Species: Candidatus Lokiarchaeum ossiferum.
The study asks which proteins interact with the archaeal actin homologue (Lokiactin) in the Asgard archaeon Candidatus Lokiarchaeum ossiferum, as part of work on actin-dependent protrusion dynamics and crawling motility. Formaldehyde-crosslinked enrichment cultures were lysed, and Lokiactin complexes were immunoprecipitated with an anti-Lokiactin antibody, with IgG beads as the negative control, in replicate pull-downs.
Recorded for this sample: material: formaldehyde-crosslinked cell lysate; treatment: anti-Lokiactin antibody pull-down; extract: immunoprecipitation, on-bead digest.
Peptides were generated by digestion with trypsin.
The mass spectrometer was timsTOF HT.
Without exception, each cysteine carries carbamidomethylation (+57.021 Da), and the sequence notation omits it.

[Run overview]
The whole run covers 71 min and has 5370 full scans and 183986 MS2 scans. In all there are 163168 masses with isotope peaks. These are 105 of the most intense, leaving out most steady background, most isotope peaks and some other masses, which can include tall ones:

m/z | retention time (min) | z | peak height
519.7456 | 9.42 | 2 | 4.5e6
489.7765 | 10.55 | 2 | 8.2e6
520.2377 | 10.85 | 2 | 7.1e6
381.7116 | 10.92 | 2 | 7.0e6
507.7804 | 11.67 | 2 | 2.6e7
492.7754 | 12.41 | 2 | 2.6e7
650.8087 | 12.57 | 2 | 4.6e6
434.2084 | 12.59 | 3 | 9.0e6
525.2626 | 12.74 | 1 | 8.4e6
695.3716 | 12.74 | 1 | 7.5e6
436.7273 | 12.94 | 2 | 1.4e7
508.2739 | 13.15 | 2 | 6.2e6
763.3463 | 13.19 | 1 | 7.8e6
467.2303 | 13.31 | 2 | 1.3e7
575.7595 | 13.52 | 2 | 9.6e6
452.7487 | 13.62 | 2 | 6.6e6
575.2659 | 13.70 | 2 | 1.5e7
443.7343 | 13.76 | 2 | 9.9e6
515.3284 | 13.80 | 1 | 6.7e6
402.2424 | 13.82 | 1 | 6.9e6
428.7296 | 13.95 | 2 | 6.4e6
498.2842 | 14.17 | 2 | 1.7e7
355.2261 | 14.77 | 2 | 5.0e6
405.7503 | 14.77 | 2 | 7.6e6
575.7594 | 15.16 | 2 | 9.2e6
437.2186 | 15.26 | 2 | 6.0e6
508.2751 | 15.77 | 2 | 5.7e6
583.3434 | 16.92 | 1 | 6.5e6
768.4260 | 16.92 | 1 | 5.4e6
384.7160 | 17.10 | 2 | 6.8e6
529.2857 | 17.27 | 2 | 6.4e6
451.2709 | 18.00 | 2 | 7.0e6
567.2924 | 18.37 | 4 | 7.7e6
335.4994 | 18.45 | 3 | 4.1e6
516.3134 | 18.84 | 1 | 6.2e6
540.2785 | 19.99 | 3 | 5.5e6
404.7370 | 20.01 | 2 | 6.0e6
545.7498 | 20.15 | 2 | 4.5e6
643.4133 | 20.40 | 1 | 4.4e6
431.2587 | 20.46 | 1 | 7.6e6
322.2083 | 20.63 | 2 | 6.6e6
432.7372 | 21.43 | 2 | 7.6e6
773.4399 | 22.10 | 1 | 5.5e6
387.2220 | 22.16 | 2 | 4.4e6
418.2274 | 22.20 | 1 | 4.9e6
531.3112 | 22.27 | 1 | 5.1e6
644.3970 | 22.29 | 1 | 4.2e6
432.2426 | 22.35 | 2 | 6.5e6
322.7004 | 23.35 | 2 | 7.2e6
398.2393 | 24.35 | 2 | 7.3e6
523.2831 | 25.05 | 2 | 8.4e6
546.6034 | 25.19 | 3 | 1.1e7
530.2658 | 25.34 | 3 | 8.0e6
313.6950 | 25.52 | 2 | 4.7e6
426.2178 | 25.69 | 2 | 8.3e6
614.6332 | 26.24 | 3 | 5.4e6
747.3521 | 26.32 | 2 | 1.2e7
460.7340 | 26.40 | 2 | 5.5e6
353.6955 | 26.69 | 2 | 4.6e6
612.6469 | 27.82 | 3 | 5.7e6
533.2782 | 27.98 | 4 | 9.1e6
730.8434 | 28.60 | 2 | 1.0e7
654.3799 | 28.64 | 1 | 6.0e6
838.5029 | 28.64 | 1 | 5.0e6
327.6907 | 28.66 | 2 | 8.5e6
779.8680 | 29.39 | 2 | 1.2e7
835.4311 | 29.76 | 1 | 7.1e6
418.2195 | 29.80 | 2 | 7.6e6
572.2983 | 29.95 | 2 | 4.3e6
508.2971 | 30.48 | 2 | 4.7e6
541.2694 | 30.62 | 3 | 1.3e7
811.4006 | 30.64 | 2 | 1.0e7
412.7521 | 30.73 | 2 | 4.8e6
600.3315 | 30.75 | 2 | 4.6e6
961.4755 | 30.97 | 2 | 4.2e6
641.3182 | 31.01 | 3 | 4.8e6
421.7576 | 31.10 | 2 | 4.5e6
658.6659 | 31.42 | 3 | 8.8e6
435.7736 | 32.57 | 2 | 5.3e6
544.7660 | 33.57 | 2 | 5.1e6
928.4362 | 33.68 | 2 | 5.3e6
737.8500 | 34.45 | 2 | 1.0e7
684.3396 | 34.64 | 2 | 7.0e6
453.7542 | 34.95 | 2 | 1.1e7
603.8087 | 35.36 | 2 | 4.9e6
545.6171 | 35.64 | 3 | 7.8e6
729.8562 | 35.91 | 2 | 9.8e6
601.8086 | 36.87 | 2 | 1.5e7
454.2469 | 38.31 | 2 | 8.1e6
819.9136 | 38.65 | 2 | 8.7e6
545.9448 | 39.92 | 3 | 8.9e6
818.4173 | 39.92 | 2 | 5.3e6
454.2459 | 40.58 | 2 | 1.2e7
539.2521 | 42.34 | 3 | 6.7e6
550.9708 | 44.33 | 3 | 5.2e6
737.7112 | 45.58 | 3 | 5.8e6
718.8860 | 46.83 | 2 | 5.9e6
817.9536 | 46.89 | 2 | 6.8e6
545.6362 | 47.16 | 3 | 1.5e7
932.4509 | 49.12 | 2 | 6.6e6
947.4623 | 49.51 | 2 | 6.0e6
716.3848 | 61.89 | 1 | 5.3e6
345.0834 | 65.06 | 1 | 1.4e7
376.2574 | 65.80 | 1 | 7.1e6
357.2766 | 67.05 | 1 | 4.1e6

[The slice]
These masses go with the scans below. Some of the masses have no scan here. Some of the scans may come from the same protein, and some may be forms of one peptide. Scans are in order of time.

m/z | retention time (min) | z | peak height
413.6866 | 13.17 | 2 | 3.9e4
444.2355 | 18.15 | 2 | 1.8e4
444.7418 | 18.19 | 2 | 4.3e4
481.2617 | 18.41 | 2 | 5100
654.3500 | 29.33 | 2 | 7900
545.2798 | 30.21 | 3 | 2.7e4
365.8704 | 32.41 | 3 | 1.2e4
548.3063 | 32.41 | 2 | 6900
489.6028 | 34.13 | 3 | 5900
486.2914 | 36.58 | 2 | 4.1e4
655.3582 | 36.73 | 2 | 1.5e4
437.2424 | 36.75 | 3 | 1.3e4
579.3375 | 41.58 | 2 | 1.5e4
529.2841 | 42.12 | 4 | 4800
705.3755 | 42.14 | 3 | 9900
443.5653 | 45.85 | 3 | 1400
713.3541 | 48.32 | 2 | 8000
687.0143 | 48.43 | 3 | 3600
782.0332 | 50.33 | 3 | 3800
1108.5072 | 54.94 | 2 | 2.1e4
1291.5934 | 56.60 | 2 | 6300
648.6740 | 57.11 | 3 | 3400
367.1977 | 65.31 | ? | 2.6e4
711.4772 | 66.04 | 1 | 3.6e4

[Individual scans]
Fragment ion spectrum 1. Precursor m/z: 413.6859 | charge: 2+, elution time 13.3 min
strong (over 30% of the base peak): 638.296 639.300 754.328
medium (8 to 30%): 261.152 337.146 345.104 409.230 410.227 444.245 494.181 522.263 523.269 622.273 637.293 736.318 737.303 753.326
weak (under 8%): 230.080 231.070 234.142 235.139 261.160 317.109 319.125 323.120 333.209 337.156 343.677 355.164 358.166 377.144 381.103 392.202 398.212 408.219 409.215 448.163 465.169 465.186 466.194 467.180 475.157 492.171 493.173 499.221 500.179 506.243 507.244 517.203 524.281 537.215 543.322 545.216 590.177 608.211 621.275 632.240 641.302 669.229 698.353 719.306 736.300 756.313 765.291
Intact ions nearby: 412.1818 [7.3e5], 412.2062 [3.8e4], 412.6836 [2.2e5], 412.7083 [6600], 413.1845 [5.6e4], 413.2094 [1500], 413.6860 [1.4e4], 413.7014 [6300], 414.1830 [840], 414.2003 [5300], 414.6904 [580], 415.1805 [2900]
Possible identities: none found

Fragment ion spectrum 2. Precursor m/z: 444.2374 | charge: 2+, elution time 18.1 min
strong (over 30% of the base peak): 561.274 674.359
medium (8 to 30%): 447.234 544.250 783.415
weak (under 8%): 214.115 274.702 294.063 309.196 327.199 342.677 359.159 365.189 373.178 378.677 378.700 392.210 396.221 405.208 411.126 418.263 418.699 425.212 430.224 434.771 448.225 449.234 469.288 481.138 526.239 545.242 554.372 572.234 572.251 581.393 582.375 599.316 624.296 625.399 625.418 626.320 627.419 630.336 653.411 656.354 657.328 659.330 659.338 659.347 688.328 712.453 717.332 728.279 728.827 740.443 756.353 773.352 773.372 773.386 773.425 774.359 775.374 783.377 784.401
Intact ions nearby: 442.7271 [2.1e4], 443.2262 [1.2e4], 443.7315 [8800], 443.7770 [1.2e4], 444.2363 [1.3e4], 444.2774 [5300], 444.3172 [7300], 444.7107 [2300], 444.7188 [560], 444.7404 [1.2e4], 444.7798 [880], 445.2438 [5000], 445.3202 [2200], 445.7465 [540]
Possible identities:
1) NVLNGTNR - 99%
Peak assignments: 674.359 y6 | 561.274 y5 | 447.234 y4 | 544.250 y5-NH3 | 327.199 b3 | 657.328 y6-NH3 | 773.425 y7 | 214.115 b2 | 309.196 b3-H2O | 656.354 y6-H2O | 378.700 y7-NH3^2 | 599.316 b6 | 373.178 y3-NH3

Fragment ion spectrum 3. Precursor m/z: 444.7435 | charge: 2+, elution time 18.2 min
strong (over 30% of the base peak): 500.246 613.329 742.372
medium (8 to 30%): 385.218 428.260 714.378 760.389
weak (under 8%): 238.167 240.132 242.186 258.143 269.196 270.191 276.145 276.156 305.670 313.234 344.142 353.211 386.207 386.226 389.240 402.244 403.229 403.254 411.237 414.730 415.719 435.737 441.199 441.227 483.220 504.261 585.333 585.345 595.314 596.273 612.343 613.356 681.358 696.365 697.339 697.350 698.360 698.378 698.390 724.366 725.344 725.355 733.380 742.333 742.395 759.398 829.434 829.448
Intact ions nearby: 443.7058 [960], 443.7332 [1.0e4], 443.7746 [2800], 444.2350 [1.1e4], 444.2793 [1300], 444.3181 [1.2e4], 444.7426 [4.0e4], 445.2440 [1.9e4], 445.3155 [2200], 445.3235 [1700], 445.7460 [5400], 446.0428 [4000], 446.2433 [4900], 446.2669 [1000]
Possible identities:
1) RLDDIEK - 98%
Peak assignments: 500.246 b4 | 742.372 b6 | 613.329 b5 | 714.378 y6-H2O | 385.218 b3 | 483.220 b4-NH3 | 258.143 y2-H2O | 585.333 a5 | 389.240 y3 | 435.737 precursor-H2O^2 | 276.156 y2 | 504.261 y4 | 724.366 b6-H2O | 725.344 b6-NH3 | 595.314 b5-H2O | 270.191 b2 | 344.142 int(LDD)

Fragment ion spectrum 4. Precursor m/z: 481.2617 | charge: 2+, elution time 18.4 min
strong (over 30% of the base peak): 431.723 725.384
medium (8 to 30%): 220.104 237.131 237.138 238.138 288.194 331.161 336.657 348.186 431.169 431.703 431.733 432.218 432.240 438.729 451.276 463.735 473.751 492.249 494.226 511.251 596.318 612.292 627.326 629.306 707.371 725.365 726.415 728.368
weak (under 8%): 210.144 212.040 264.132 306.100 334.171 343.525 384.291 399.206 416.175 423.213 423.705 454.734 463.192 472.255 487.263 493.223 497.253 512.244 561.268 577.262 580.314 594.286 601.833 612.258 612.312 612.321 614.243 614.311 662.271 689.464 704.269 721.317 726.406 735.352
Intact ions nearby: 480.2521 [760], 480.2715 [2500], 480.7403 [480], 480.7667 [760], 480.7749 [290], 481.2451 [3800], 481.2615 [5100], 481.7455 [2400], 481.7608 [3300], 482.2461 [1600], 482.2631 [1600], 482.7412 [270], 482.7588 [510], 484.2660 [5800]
Possible identities:
1) VHITYNSK - 99%
Peak assignments: 725.384 y6 | 431.723 y7^2 | 237.131 b2 | 511.251 y4 | 612.292 y5 | 348.186 y3 | 596.318 b5-H2O | 331.161 y3-NH3 | 494.226 y4-NH3 | 707.371 y6-H2O | 728.368 b6 | 423.213 y7-NH3^2 | 399.206 b7-H2O^2 | 594.286 y5-H2O | 472.255 precursor-H2O^2

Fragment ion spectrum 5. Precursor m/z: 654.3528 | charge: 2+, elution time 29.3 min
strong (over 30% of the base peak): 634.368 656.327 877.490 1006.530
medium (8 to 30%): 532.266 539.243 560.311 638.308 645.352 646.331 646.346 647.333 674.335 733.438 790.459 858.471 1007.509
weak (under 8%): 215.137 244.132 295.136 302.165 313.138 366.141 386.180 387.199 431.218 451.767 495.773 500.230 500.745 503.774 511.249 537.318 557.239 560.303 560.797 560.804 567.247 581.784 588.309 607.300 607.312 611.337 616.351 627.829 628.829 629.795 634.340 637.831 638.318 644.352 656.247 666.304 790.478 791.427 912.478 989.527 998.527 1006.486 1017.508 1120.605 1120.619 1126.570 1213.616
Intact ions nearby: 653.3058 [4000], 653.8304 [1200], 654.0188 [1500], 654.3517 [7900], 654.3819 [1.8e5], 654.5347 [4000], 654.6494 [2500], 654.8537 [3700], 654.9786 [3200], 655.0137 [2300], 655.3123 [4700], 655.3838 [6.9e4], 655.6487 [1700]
Possible identities:
1) STLESGVPSRFK - 99%
Peak assignments: 634.368 y5 | 877.490 y8 | 656.327 b7-H2O | 1006.530 y9 | 790.459 y7 | 645.352 precursor-H2O^2 | 560.311 y10^2 | 674.335 b7 | 733.438 y6 | 646.346 a7 | 431.218 b4 | 500.230 b5-H2O | 503.774 y9^2 | 537.318 y4 | 616.351 y5-H2O

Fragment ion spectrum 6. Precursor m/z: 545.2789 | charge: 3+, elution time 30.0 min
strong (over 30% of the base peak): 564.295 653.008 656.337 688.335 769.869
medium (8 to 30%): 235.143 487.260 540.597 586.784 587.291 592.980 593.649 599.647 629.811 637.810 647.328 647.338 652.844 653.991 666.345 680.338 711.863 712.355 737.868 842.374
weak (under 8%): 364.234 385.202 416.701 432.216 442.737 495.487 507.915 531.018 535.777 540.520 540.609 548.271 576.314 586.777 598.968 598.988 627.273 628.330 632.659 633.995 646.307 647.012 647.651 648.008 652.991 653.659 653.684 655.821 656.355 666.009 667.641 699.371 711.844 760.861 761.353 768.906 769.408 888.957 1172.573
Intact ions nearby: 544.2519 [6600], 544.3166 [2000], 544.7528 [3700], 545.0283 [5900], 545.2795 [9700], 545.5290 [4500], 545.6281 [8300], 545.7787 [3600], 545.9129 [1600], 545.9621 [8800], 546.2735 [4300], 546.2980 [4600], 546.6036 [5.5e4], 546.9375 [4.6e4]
Possible identities:
1) VYLMGPPREELSSR - 30%
Peak assignments: 564.295 b5 | 587.291 b10^2 isotope | 487.260 y8^2 | 586.784 b10^2 | 235.143 a2 | 629.811 y11^2 | 535.777 y9^2 | 1172.573 b10

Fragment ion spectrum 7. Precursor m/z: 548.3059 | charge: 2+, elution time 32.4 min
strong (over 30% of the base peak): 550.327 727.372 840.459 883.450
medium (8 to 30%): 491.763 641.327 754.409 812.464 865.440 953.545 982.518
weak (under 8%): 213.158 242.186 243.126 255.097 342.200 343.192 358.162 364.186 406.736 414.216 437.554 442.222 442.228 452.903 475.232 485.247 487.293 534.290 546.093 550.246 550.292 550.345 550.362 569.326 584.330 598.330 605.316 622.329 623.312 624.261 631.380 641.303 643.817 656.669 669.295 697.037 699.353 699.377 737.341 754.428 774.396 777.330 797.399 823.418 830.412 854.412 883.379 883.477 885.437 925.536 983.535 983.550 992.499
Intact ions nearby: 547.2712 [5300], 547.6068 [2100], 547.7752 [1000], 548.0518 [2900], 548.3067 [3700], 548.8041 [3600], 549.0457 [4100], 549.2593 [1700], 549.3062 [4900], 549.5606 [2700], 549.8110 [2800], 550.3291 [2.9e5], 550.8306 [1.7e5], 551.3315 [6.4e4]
Possible identities:
1) IVELDELHK - 99%
Peak assignments: 883.450 y7 | 982.518 y8 | 754.409 y6 | 865.440 y7-H2O | 641.327 y5 | 491.763 y8^2 | 342.200 b3 | 358.162 int(ELD) | 699.353 b6 | 442.228 y7^2 | 623.312 y5-H2O | 213.158 b2

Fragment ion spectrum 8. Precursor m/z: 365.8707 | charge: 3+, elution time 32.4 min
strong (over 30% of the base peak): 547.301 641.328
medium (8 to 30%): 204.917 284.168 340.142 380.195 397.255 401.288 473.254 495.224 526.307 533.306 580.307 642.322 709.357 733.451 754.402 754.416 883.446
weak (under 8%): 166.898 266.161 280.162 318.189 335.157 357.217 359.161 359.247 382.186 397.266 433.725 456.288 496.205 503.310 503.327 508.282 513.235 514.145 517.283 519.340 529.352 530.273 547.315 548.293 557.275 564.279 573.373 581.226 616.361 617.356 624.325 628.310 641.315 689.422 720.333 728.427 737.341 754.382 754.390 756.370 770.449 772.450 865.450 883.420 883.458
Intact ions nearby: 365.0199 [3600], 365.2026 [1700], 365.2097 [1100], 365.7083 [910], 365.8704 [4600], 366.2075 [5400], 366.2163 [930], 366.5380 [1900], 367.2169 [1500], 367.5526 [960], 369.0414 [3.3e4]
Same neutral mass as scan 7, at another charge and at about the same time. The peaks in common include that scan's y5, y6 and y7.
Possible identities:
1) IVELDELHK - 99%
Peak assignments: 641.328 y5 | 284.168 y2 | 754.416 y6 | 526.307 y4 | 495.224 int(DELH) | 397.255 y3 | 380.195 int(ELH) | 865.450 y7-H2O | 433.725 y7-NH3^2 | 266.161 y2-H2O | 883.458 y7 | 508.282 y4-H2O

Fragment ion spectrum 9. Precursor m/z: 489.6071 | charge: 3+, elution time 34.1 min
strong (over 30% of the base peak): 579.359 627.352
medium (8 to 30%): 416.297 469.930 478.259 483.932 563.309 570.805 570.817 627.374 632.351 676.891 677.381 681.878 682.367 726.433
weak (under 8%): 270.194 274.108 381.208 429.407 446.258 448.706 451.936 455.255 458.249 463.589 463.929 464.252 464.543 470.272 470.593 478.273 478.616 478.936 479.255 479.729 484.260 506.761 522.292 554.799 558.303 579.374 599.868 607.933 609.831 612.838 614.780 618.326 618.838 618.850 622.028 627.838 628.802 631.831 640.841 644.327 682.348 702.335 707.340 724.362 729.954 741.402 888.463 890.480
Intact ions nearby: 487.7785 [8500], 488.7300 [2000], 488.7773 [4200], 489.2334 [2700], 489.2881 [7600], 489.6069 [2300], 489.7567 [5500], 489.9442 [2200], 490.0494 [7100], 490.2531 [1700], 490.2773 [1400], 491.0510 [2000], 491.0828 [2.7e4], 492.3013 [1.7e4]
Possible identities:
1) NVLREEFYLRK - 99%
Peak assignments: 627.352 y9^2 | 579.359 y4 | 676.891 y10^2 | 416.297 y3 | 483.932 precursor-NH3^3 | 726.433 y5 | 570.817 y8^2 | 618.838 y9-NH3^2 | 741.402 b6 | 270.194 int(LR) | 724.362 b6-NH3 | 888.463 b7

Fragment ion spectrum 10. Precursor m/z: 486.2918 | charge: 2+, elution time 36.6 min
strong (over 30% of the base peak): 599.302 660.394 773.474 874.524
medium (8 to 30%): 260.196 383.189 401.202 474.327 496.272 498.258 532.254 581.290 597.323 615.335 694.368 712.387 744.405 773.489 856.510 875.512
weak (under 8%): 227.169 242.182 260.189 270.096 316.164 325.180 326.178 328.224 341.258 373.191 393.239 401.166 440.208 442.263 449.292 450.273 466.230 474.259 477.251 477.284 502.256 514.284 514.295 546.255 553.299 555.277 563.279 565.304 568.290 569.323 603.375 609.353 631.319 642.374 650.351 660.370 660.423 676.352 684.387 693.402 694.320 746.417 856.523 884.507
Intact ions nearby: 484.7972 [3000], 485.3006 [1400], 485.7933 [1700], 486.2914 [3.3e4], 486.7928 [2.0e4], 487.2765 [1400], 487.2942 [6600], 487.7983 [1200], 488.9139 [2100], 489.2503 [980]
Possible identities:
1) PTLGETIIK - 99%
Peak assignments: 874.524 y8 | 773.474 y7 | 660.394 y6 | 599.302 b6 | 712.387 b7 | 401.202 int(TLGE) | 581.290 b6-H2O | 498.258 b5 | 474.327 y4 | 260.196 y2 | 694.368 b7-H2O | 856.510 y8-H2O | 684.387 a7 | 477.284 precursor-H2O^2 | 642.374 y6-H2O | 603.375 y5 | 328.224 int(TII)

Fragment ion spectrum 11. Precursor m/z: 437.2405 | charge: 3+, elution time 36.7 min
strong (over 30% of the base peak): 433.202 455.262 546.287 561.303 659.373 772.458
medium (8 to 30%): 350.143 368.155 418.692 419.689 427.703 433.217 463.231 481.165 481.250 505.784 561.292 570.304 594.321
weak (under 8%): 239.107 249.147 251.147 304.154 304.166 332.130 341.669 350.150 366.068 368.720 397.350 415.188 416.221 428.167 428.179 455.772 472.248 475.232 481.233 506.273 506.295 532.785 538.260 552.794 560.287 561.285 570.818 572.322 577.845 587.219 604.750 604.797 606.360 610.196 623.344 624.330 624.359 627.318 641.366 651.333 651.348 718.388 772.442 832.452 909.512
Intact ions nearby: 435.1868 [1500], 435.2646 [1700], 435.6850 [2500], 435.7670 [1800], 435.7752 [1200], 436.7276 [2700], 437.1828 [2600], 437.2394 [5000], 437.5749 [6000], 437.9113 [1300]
Possible identities:
1) GIETHLIIEER - 99%
Peak assignments: 659.373 y5 | 772.458 y6 | 546.287 y4 | 561.303 y9-H2O^2 | 455.262 y7^2 | 433.202 y3 | 505.784 y8^2 | 368.155 int(ETH) | 350.143 int(ETH-H2O) | 570.304 y9^2 | 909.512 y7 | 651.348 b6 | 304.166 y2 | 641.366 y5-H2O | 415.188 y3-H2O | 538.260 b5

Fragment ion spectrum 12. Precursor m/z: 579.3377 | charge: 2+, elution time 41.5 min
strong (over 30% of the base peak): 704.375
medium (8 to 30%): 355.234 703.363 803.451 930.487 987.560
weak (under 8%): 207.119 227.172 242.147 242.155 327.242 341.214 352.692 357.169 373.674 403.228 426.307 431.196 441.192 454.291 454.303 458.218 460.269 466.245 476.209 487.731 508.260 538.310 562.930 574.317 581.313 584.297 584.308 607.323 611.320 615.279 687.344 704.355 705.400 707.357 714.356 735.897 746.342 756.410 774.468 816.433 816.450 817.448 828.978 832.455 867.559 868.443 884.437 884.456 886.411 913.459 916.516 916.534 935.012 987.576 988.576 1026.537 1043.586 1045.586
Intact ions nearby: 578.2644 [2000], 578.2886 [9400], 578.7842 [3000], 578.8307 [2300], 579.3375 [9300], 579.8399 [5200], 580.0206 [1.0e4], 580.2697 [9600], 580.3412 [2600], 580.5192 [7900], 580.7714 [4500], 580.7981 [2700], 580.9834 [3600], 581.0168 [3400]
Possible identities:
1) VAALVPMTTVR - 99%
Peak assignments: 704.375 y6 | 803.451 y7 | 987.560 y9 | 355.234 b4 | 454.303 b5 | 687.344 y6-NH3 | 916.534 y8 | 426.307 a5 | 242.147 b3 | 431.196 int(PMTT) | 607.323 y5 | 352.692 y6^2
Apparently also in the isolation window: ILNIENIEAK/2 at m/z 578.84, with 574.317 y5 | 703.363 y6 | 816.450 y7 | 930.487 y8

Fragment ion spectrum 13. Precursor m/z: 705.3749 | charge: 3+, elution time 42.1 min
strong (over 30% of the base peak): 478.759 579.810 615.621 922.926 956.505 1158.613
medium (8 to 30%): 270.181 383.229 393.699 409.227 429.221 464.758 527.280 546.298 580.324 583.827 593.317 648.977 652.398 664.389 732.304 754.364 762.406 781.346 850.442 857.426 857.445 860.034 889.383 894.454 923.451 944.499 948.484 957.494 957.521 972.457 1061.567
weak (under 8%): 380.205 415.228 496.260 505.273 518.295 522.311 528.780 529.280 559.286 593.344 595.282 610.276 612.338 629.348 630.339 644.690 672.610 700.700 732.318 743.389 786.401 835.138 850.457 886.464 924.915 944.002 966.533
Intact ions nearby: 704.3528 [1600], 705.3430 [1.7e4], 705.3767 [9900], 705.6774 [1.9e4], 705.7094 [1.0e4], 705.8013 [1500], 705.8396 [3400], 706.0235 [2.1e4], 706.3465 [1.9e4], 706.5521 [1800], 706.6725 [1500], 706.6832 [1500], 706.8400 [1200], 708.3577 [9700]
Possible identities:
1) NLVQHGHAVPLGGELSTWAK - 90%
Peak assignments: 579.810 y11^2 | 956.505 b9 | 478.759 b9^2 | 1158.613 y11 | 583.827 b11^2 | 948.484 y9 | 429.221 b8^2 | 894.454 y17^2 | 393.699 b7^2 | 857.445 b8 | 1061.567 y10 | 527.280 b10^2 | 612.338 b12^2 | 505.273 y4 | 786.401 b7 | 944.002 y18^2 | 629.348 y12^2

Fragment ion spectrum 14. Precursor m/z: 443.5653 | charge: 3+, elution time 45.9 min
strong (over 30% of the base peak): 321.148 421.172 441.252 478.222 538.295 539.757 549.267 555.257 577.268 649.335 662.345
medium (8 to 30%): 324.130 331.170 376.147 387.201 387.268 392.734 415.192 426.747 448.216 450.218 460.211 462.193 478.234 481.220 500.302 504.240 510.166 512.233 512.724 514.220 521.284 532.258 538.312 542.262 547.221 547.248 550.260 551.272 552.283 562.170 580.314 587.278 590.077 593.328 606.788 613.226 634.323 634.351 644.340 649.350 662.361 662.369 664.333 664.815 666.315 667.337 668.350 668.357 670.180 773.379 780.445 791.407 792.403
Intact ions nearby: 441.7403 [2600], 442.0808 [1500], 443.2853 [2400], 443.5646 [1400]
Possible identities:
1) KGYEALEPFFK - 95%
Peak assignments: 538.295 y4 | 549.267 b5 | 662.345 b6 | 421.172 int(GYEA) | 441.252 y3 | 649.335 y5-H2O | 644.340 b6-H2O | 331.170 b3-H2O | 460.211 b4-H2O | 478.234 b4 | 791.407 b7 | 387.201 b7-H2O^2 | 773.379 b7-H2O | 667.337 y5 | 521.284 y4-NH3

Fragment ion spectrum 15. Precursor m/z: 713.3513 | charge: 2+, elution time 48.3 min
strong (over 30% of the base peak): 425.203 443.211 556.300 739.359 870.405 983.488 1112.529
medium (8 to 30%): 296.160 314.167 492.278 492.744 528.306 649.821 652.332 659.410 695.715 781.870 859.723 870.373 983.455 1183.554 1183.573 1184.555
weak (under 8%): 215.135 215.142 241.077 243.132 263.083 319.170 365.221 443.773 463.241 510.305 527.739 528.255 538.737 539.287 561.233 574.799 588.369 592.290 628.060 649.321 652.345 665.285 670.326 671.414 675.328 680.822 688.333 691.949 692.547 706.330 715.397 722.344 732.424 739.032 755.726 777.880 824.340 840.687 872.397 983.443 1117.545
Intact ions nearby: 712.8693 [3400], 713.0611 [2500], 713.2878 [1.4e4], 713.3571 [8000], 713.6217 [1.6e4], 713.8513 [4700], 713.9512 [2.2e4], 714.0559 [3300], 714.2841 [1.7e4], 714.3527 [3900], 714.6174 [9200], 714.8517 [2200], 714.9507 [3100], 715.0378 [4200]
Possible identities:
1) ELAEIMSNLDYK - 99%
Peak assignments: 870.405 y7 | 983.488 y8 | 739.359 y6 | 425.203 y3 | 556.300 b5 | 1112.529 y9 | 443.211 b4 | 1183.573 y10 | 652.332 y5 | 314.167 b3 | 528.306 a5 | 296.160 b3-H2O | 592.290 y10^2 | 722.344 y6-NH3 | 243.132 b2 | 215.142 a2

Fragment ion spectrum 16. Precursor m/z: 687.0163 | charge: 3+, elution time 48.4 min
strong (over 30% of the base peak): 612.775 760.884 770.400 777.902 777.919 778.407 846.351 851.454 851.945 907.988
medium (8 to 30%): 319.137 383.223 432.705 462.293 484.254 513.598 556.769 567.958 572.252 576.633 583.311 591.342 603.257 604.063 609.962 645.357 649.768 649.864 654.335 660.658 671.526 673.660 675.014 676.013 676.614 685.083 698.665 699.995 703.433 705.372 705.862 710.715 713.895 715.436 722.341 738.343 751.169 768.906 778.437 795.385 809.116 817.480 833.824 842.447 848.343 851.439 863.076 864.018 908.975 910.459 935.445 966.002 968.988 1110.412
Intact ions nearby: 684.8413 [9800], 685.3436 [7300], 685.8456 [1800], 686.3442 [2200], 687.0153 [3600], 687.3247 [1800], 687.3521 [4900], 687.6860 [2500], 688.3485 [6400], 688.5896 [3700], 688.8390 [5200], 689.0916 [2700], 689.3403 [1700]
Possible identities:
1) EDIFQEHLETNIQTITK - 90%
Peak assignments: 907.988 y15^2 | 777.902 y13^2 | 612.775 b10-H2O^2 | 817.480 y7 | 851.439 y14^2 | 768.906 y13-H2O^2 | 842.447 y14-H2O^2 | 703.433 y6 | 705.372 y12-NH3^2 | 462.293 y4

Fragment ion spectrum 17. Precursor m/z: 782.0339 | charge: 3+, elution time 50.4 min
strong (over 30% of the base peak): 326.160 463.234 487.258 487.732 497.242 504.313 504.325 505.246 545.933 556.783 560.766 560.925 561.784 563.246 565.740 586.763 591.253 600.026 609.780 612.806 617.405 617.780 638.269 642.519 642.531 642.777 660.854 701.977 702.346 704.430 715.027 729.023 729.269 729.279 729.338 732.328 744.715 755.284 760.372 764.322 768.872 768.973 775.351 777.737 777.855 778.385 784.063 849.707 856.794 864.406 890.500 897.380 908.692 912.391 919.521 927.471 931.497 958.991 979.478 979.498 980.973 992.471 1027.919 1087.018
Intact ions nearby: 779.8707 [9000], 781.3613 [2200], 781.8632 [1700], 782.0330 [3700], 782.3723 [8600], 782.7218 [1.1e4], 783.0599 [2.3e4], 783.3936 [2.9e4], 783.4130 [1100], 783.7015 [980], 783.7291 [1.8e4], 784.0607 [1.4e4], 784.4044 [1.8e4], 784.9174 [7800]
Possible identities:
1) KTQETEFQQNMDCSLPFLK - 99%
Peak assignments: 504.313 y4 | 864.406 b7 | 704.430 y6 | 617.780 b10^2 | 560.766 b9^2 | 732.328 y12-NH3^2 | 487.732 b8-H2O^2 | 979.498 y8 | 487.258 b4 | 912.391 b15-NH3^2 | 617.405 y5 | 992.471 b8

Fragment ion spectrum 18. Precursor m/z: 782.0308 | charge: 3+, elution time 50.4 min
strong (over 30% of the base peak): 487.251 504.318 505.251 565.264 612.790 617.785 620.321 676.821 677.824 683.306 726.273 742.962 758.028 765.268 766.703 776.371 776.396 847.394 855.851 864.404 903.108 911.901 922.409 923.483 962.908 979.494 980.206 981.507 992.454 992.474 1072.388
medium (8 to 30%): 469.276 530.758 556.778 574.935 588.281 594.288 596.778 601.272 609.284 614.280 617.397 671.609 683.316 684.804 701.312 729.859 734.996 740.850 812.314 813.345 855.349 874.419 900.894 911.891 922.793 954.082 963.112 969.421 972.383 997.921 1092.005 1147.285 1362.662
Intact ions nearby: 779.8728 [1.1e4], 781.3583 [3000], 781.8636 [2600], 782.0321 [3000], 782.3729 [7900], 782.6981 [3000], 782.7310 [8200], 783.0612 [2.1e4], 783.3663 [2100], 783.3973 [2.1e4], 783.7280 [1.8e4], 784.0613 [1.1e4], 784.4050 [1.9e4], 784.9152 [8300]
The same precursor as scan 17 and at about the same time. Shared peaks include that scan's b4, b7, b8, b10^2, y4, y5 and y8.
Possible identities:
1) KTQETEFQQNMDCSLPFLK - 99%
Peak assignments: 504.318 y4 | 979.494 y8 | 864.404 b7 | 992.474 b8 | 683.306 b11^2 | 617.785 b10^2 | 487.251 b4 | 612.790 y10^2 | 676.821 y11^2 | 776.371 precursor-NH3^3 | 855.851 b14-NH3^2 | 847.394 b7-NH3 | 740.850 y12^2 | 911.891 b15-H2O^2 | 617.397 y5 | 969.421 b16^2 | 855.349 b14-H2O^2 | 812.314 b13-NH3^2

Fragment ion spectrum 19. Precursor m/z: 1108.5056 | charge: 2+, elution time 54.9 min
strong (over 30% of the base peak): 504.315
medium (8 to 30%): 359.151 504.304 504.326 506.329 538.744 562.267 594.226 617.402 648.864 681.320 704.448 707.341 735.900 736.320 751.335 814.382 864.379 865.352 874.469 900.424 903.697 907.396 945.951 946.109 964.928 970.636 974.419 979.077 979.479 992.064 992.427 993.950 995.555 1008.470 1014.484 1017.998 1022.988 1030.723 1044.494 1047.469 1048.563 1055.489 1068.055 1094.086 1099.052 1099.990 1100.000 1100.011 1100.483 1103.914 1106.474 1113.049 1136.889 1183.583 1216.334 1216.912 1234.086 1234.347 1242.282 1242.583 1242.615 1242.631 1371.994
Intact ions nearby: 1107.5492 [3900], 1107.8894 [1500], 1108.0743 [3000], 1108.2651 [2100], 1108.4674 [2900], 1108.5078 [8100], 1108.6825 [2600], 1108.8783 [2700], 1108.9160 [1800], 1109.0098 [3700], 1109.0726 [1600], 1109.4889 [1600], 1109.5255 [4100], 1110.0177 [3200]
Compared with scan 18, this peptide measures about 128.07 Da lighter. Shared peaks include scan 18's y4, y5 and y8. Moved by the same mass: that scan's b7 to 736.320 (b6 here).
Possible identities:
1) TQETEFQQNMDCSLPFLK - 99%
Peak assignments: 504.315 y4 | 617.402 y5 | 864.379 b7 | 359.151 b3 | 1100.483 precursor-NH3^2 isotope | 736.320 b6 | 993.950 y16^2 | 1106.474 b9 | 974.419 b8-H2O | 1099.990 precursor-NH3^2 | 814.382 y13^2 | 992.427 b8 | 979.479 y8

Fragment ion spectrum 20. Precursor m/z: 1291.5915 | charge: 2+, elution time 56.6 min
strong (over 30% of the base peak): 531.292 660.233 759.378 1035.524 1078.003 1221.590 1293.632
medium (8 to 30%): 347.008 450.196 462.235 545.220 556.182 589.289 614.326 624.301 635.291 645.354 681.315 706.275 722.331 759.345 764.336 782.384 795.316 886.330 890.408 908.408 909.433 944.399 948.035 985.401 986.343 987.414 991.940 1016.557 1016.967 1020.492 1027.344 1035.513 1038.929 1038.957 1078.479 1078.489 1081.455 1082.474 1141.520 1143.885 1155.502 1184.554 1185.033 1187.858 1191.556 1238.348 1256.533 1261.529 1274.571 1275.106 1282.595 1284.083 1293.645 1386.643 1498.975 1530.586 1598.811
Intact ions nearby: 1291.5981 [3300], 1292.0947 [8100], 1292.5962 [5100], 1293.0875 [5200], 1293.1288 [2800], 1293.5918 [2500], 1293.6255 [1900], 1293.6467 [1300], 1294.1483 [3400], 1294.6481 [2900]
Possible identities:
1) DVSQDDPEVQFTWYINNEQVR - 60%
Peak assignments: 759.378 y6 | 531.292 y4 | 1035.524 y8 | 1221.590 y9 | 1282.595 precursor-H2O^2 | 985.401 b9 | 1184.554 y19^2 | 886.330 b8 | 545.220 b5

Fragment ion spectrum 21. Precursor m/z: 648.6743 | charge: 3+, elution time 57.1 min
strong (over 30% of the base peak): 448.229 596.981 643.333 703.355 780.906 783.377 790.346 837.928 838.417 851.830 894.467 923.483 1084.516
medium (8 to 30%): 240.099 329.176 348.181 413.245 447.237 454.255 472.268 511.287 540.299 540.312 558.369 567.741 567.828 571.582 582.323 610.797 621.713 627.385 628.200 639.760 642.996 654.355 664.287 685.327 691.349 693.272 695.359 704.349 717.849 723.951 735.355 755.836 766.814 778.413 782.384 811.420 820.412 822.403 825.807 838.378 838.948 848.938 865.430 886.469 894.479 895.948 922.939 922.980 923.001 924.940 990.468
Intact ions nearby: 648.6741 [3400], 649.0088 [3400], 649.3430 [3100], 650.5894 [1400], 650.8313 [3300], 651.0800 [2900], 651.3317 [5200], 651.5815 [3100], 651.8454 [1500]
Possible identities:
1) VGLNGVIAHGMLSFGMVNK - 90%
Peak assignments: 837.928 y16^2 | 780.906 y15^2 | 894.467 y17^2 | 643.333 precursor-NH3^3 isotope | 348.181 y6^2 | 922.980 y18^2 | 540.312 b6 | 782.384 y7 | 610.797 y11^2 | 642.996 precursor-NH3^3 | 695.359 y6

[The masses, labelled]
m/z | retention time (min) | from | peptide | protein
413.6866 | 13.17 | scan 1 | not assigned | -
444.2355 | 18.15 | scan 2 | NVLNGTNR | Transcription regulator TrmB N-terminal domain-containing protein (A0ABY6HVX3)
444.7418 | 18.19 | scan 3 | RLDDIEK | Uncharacterized protein (A0ABY6HWD5)
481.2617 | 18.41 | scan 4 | VHITYNSK | Transcriptional regulator (A0ABY6HR31)
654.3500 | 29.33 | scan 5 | STLESGVPSRFK | -
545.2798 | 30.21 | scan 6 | VYLMGPPREELSSR (only a guess) | -
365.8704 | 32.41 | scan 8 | IVELDELHK | Cyclodeaminase/cyclohydrolase domain-containing protein (A0ABY6HT52)
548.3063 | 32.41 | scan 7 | IVELDELHK | Cyclodeaminase/cyclohydrolase domain-containing protein (A0ABY6HT52)
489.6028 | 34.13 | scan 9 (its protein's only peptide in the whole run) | NVLREEFYLRK | THIF-type NAD/FAD binding fold domain-containing protein (A0ABY6HT67) (rests on one peptide)
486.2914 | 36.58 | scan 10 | PTLGETIIK | Uncharacterized protein (A0ABY6HWD5)
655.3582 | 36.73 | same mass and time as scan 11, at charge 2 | GIETHLIIEER | Transcription regulator TrmB N-terminal domain-containing protein (A0ABY6HVX3)
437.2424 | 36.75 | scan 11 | GIETHLIIEER | Transcription regulator TrmB N-terminal domain-containing protein (A0ABY6HVX3)
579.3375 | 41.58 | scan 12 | VAALVPMTTVR | Cyclodeaminase/cyclohydrolase domain-containing protein (A0ABY6HT52)
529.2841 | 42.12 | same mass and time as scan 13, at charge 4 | NLVQHGHAVPLGGELSTWAK | H(2)/formate:CoB-CoM heterodisulfide,ferredoxin reductase subunit C1 (A0ABY6HSB2)
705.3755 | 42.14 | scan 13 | NLVQHGHAVPLGGELSTWAK | H(2)/formate:CoB-CoM heterodisulfide,ferredoxin reductase subunit C1 (A0ABY6HSB2)
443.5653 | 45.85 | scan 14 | KGYEALEPFFK | Cyclodeaminase/cyclohydrolase domain-containing protein (A0ABY6HT52)
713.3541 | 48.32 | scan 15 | ELAEIMSNLDYK | Cyclodeaminase/cyclohydrolase domain-containing protein (A0ABY6HT52)
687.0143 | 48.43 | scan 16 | EDIFQEHLETNIQTITK | Transcriptional regulator (A0ABY6HR31)
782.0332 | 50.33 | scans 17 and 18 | KTQETEFQQNMDCSLPFLK | Transcription regulator TrmB N-terminal domain-containing protein (A0ABY6HVX3)
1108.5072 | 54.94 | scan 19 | TQETEFQQNMDCSLPFLK | Transcription regulator TrmB N-terminal domain-containing protein (A0ABY6HVX3)
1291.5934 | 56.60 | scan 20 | DVSQDDPEVQFTWYINNEQVR (uncertain) | -
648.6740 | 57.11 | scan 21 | VGLNGVIAHGMLSFGMVNK | MaoC-like domain-containing protein (A0ABY6HXH3)
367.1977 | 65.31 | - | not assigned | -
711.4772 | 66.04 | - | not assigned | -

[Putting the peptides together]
- Scans 2, 11, 17, 18 and 19: 4 peptides of Transcription regulator TrmB N-terminal domain-containing protein (NEF87_003778, A0ABY6HVX3). These scans cover residues 92-110, 139-146 and 173-183 of its 262 residues.
- Scans 3 and 10: 2 peptides of Uncharacterized protein (NEF87_003054, A0ABY6HWD5). These scans cover residues 2-10 and 14-20 of its 42 residues.
- Scans 4 and 16: 2 peptides of Transcriptional regulator (NEF87_002255, A0ABY6HR31). These scans cover residues 19-26 and 53-69 of its 282 residues.
- Scans 7, 8, 12, 14 and 15: 4 peptides of Cyclodeaminase/cyclohydrolase domain-containing protein (NEF87_002880, A0ABY6HT52). These scans cover residues 52-62, 65-73, 116-126 and 187-198 of its 210 residues.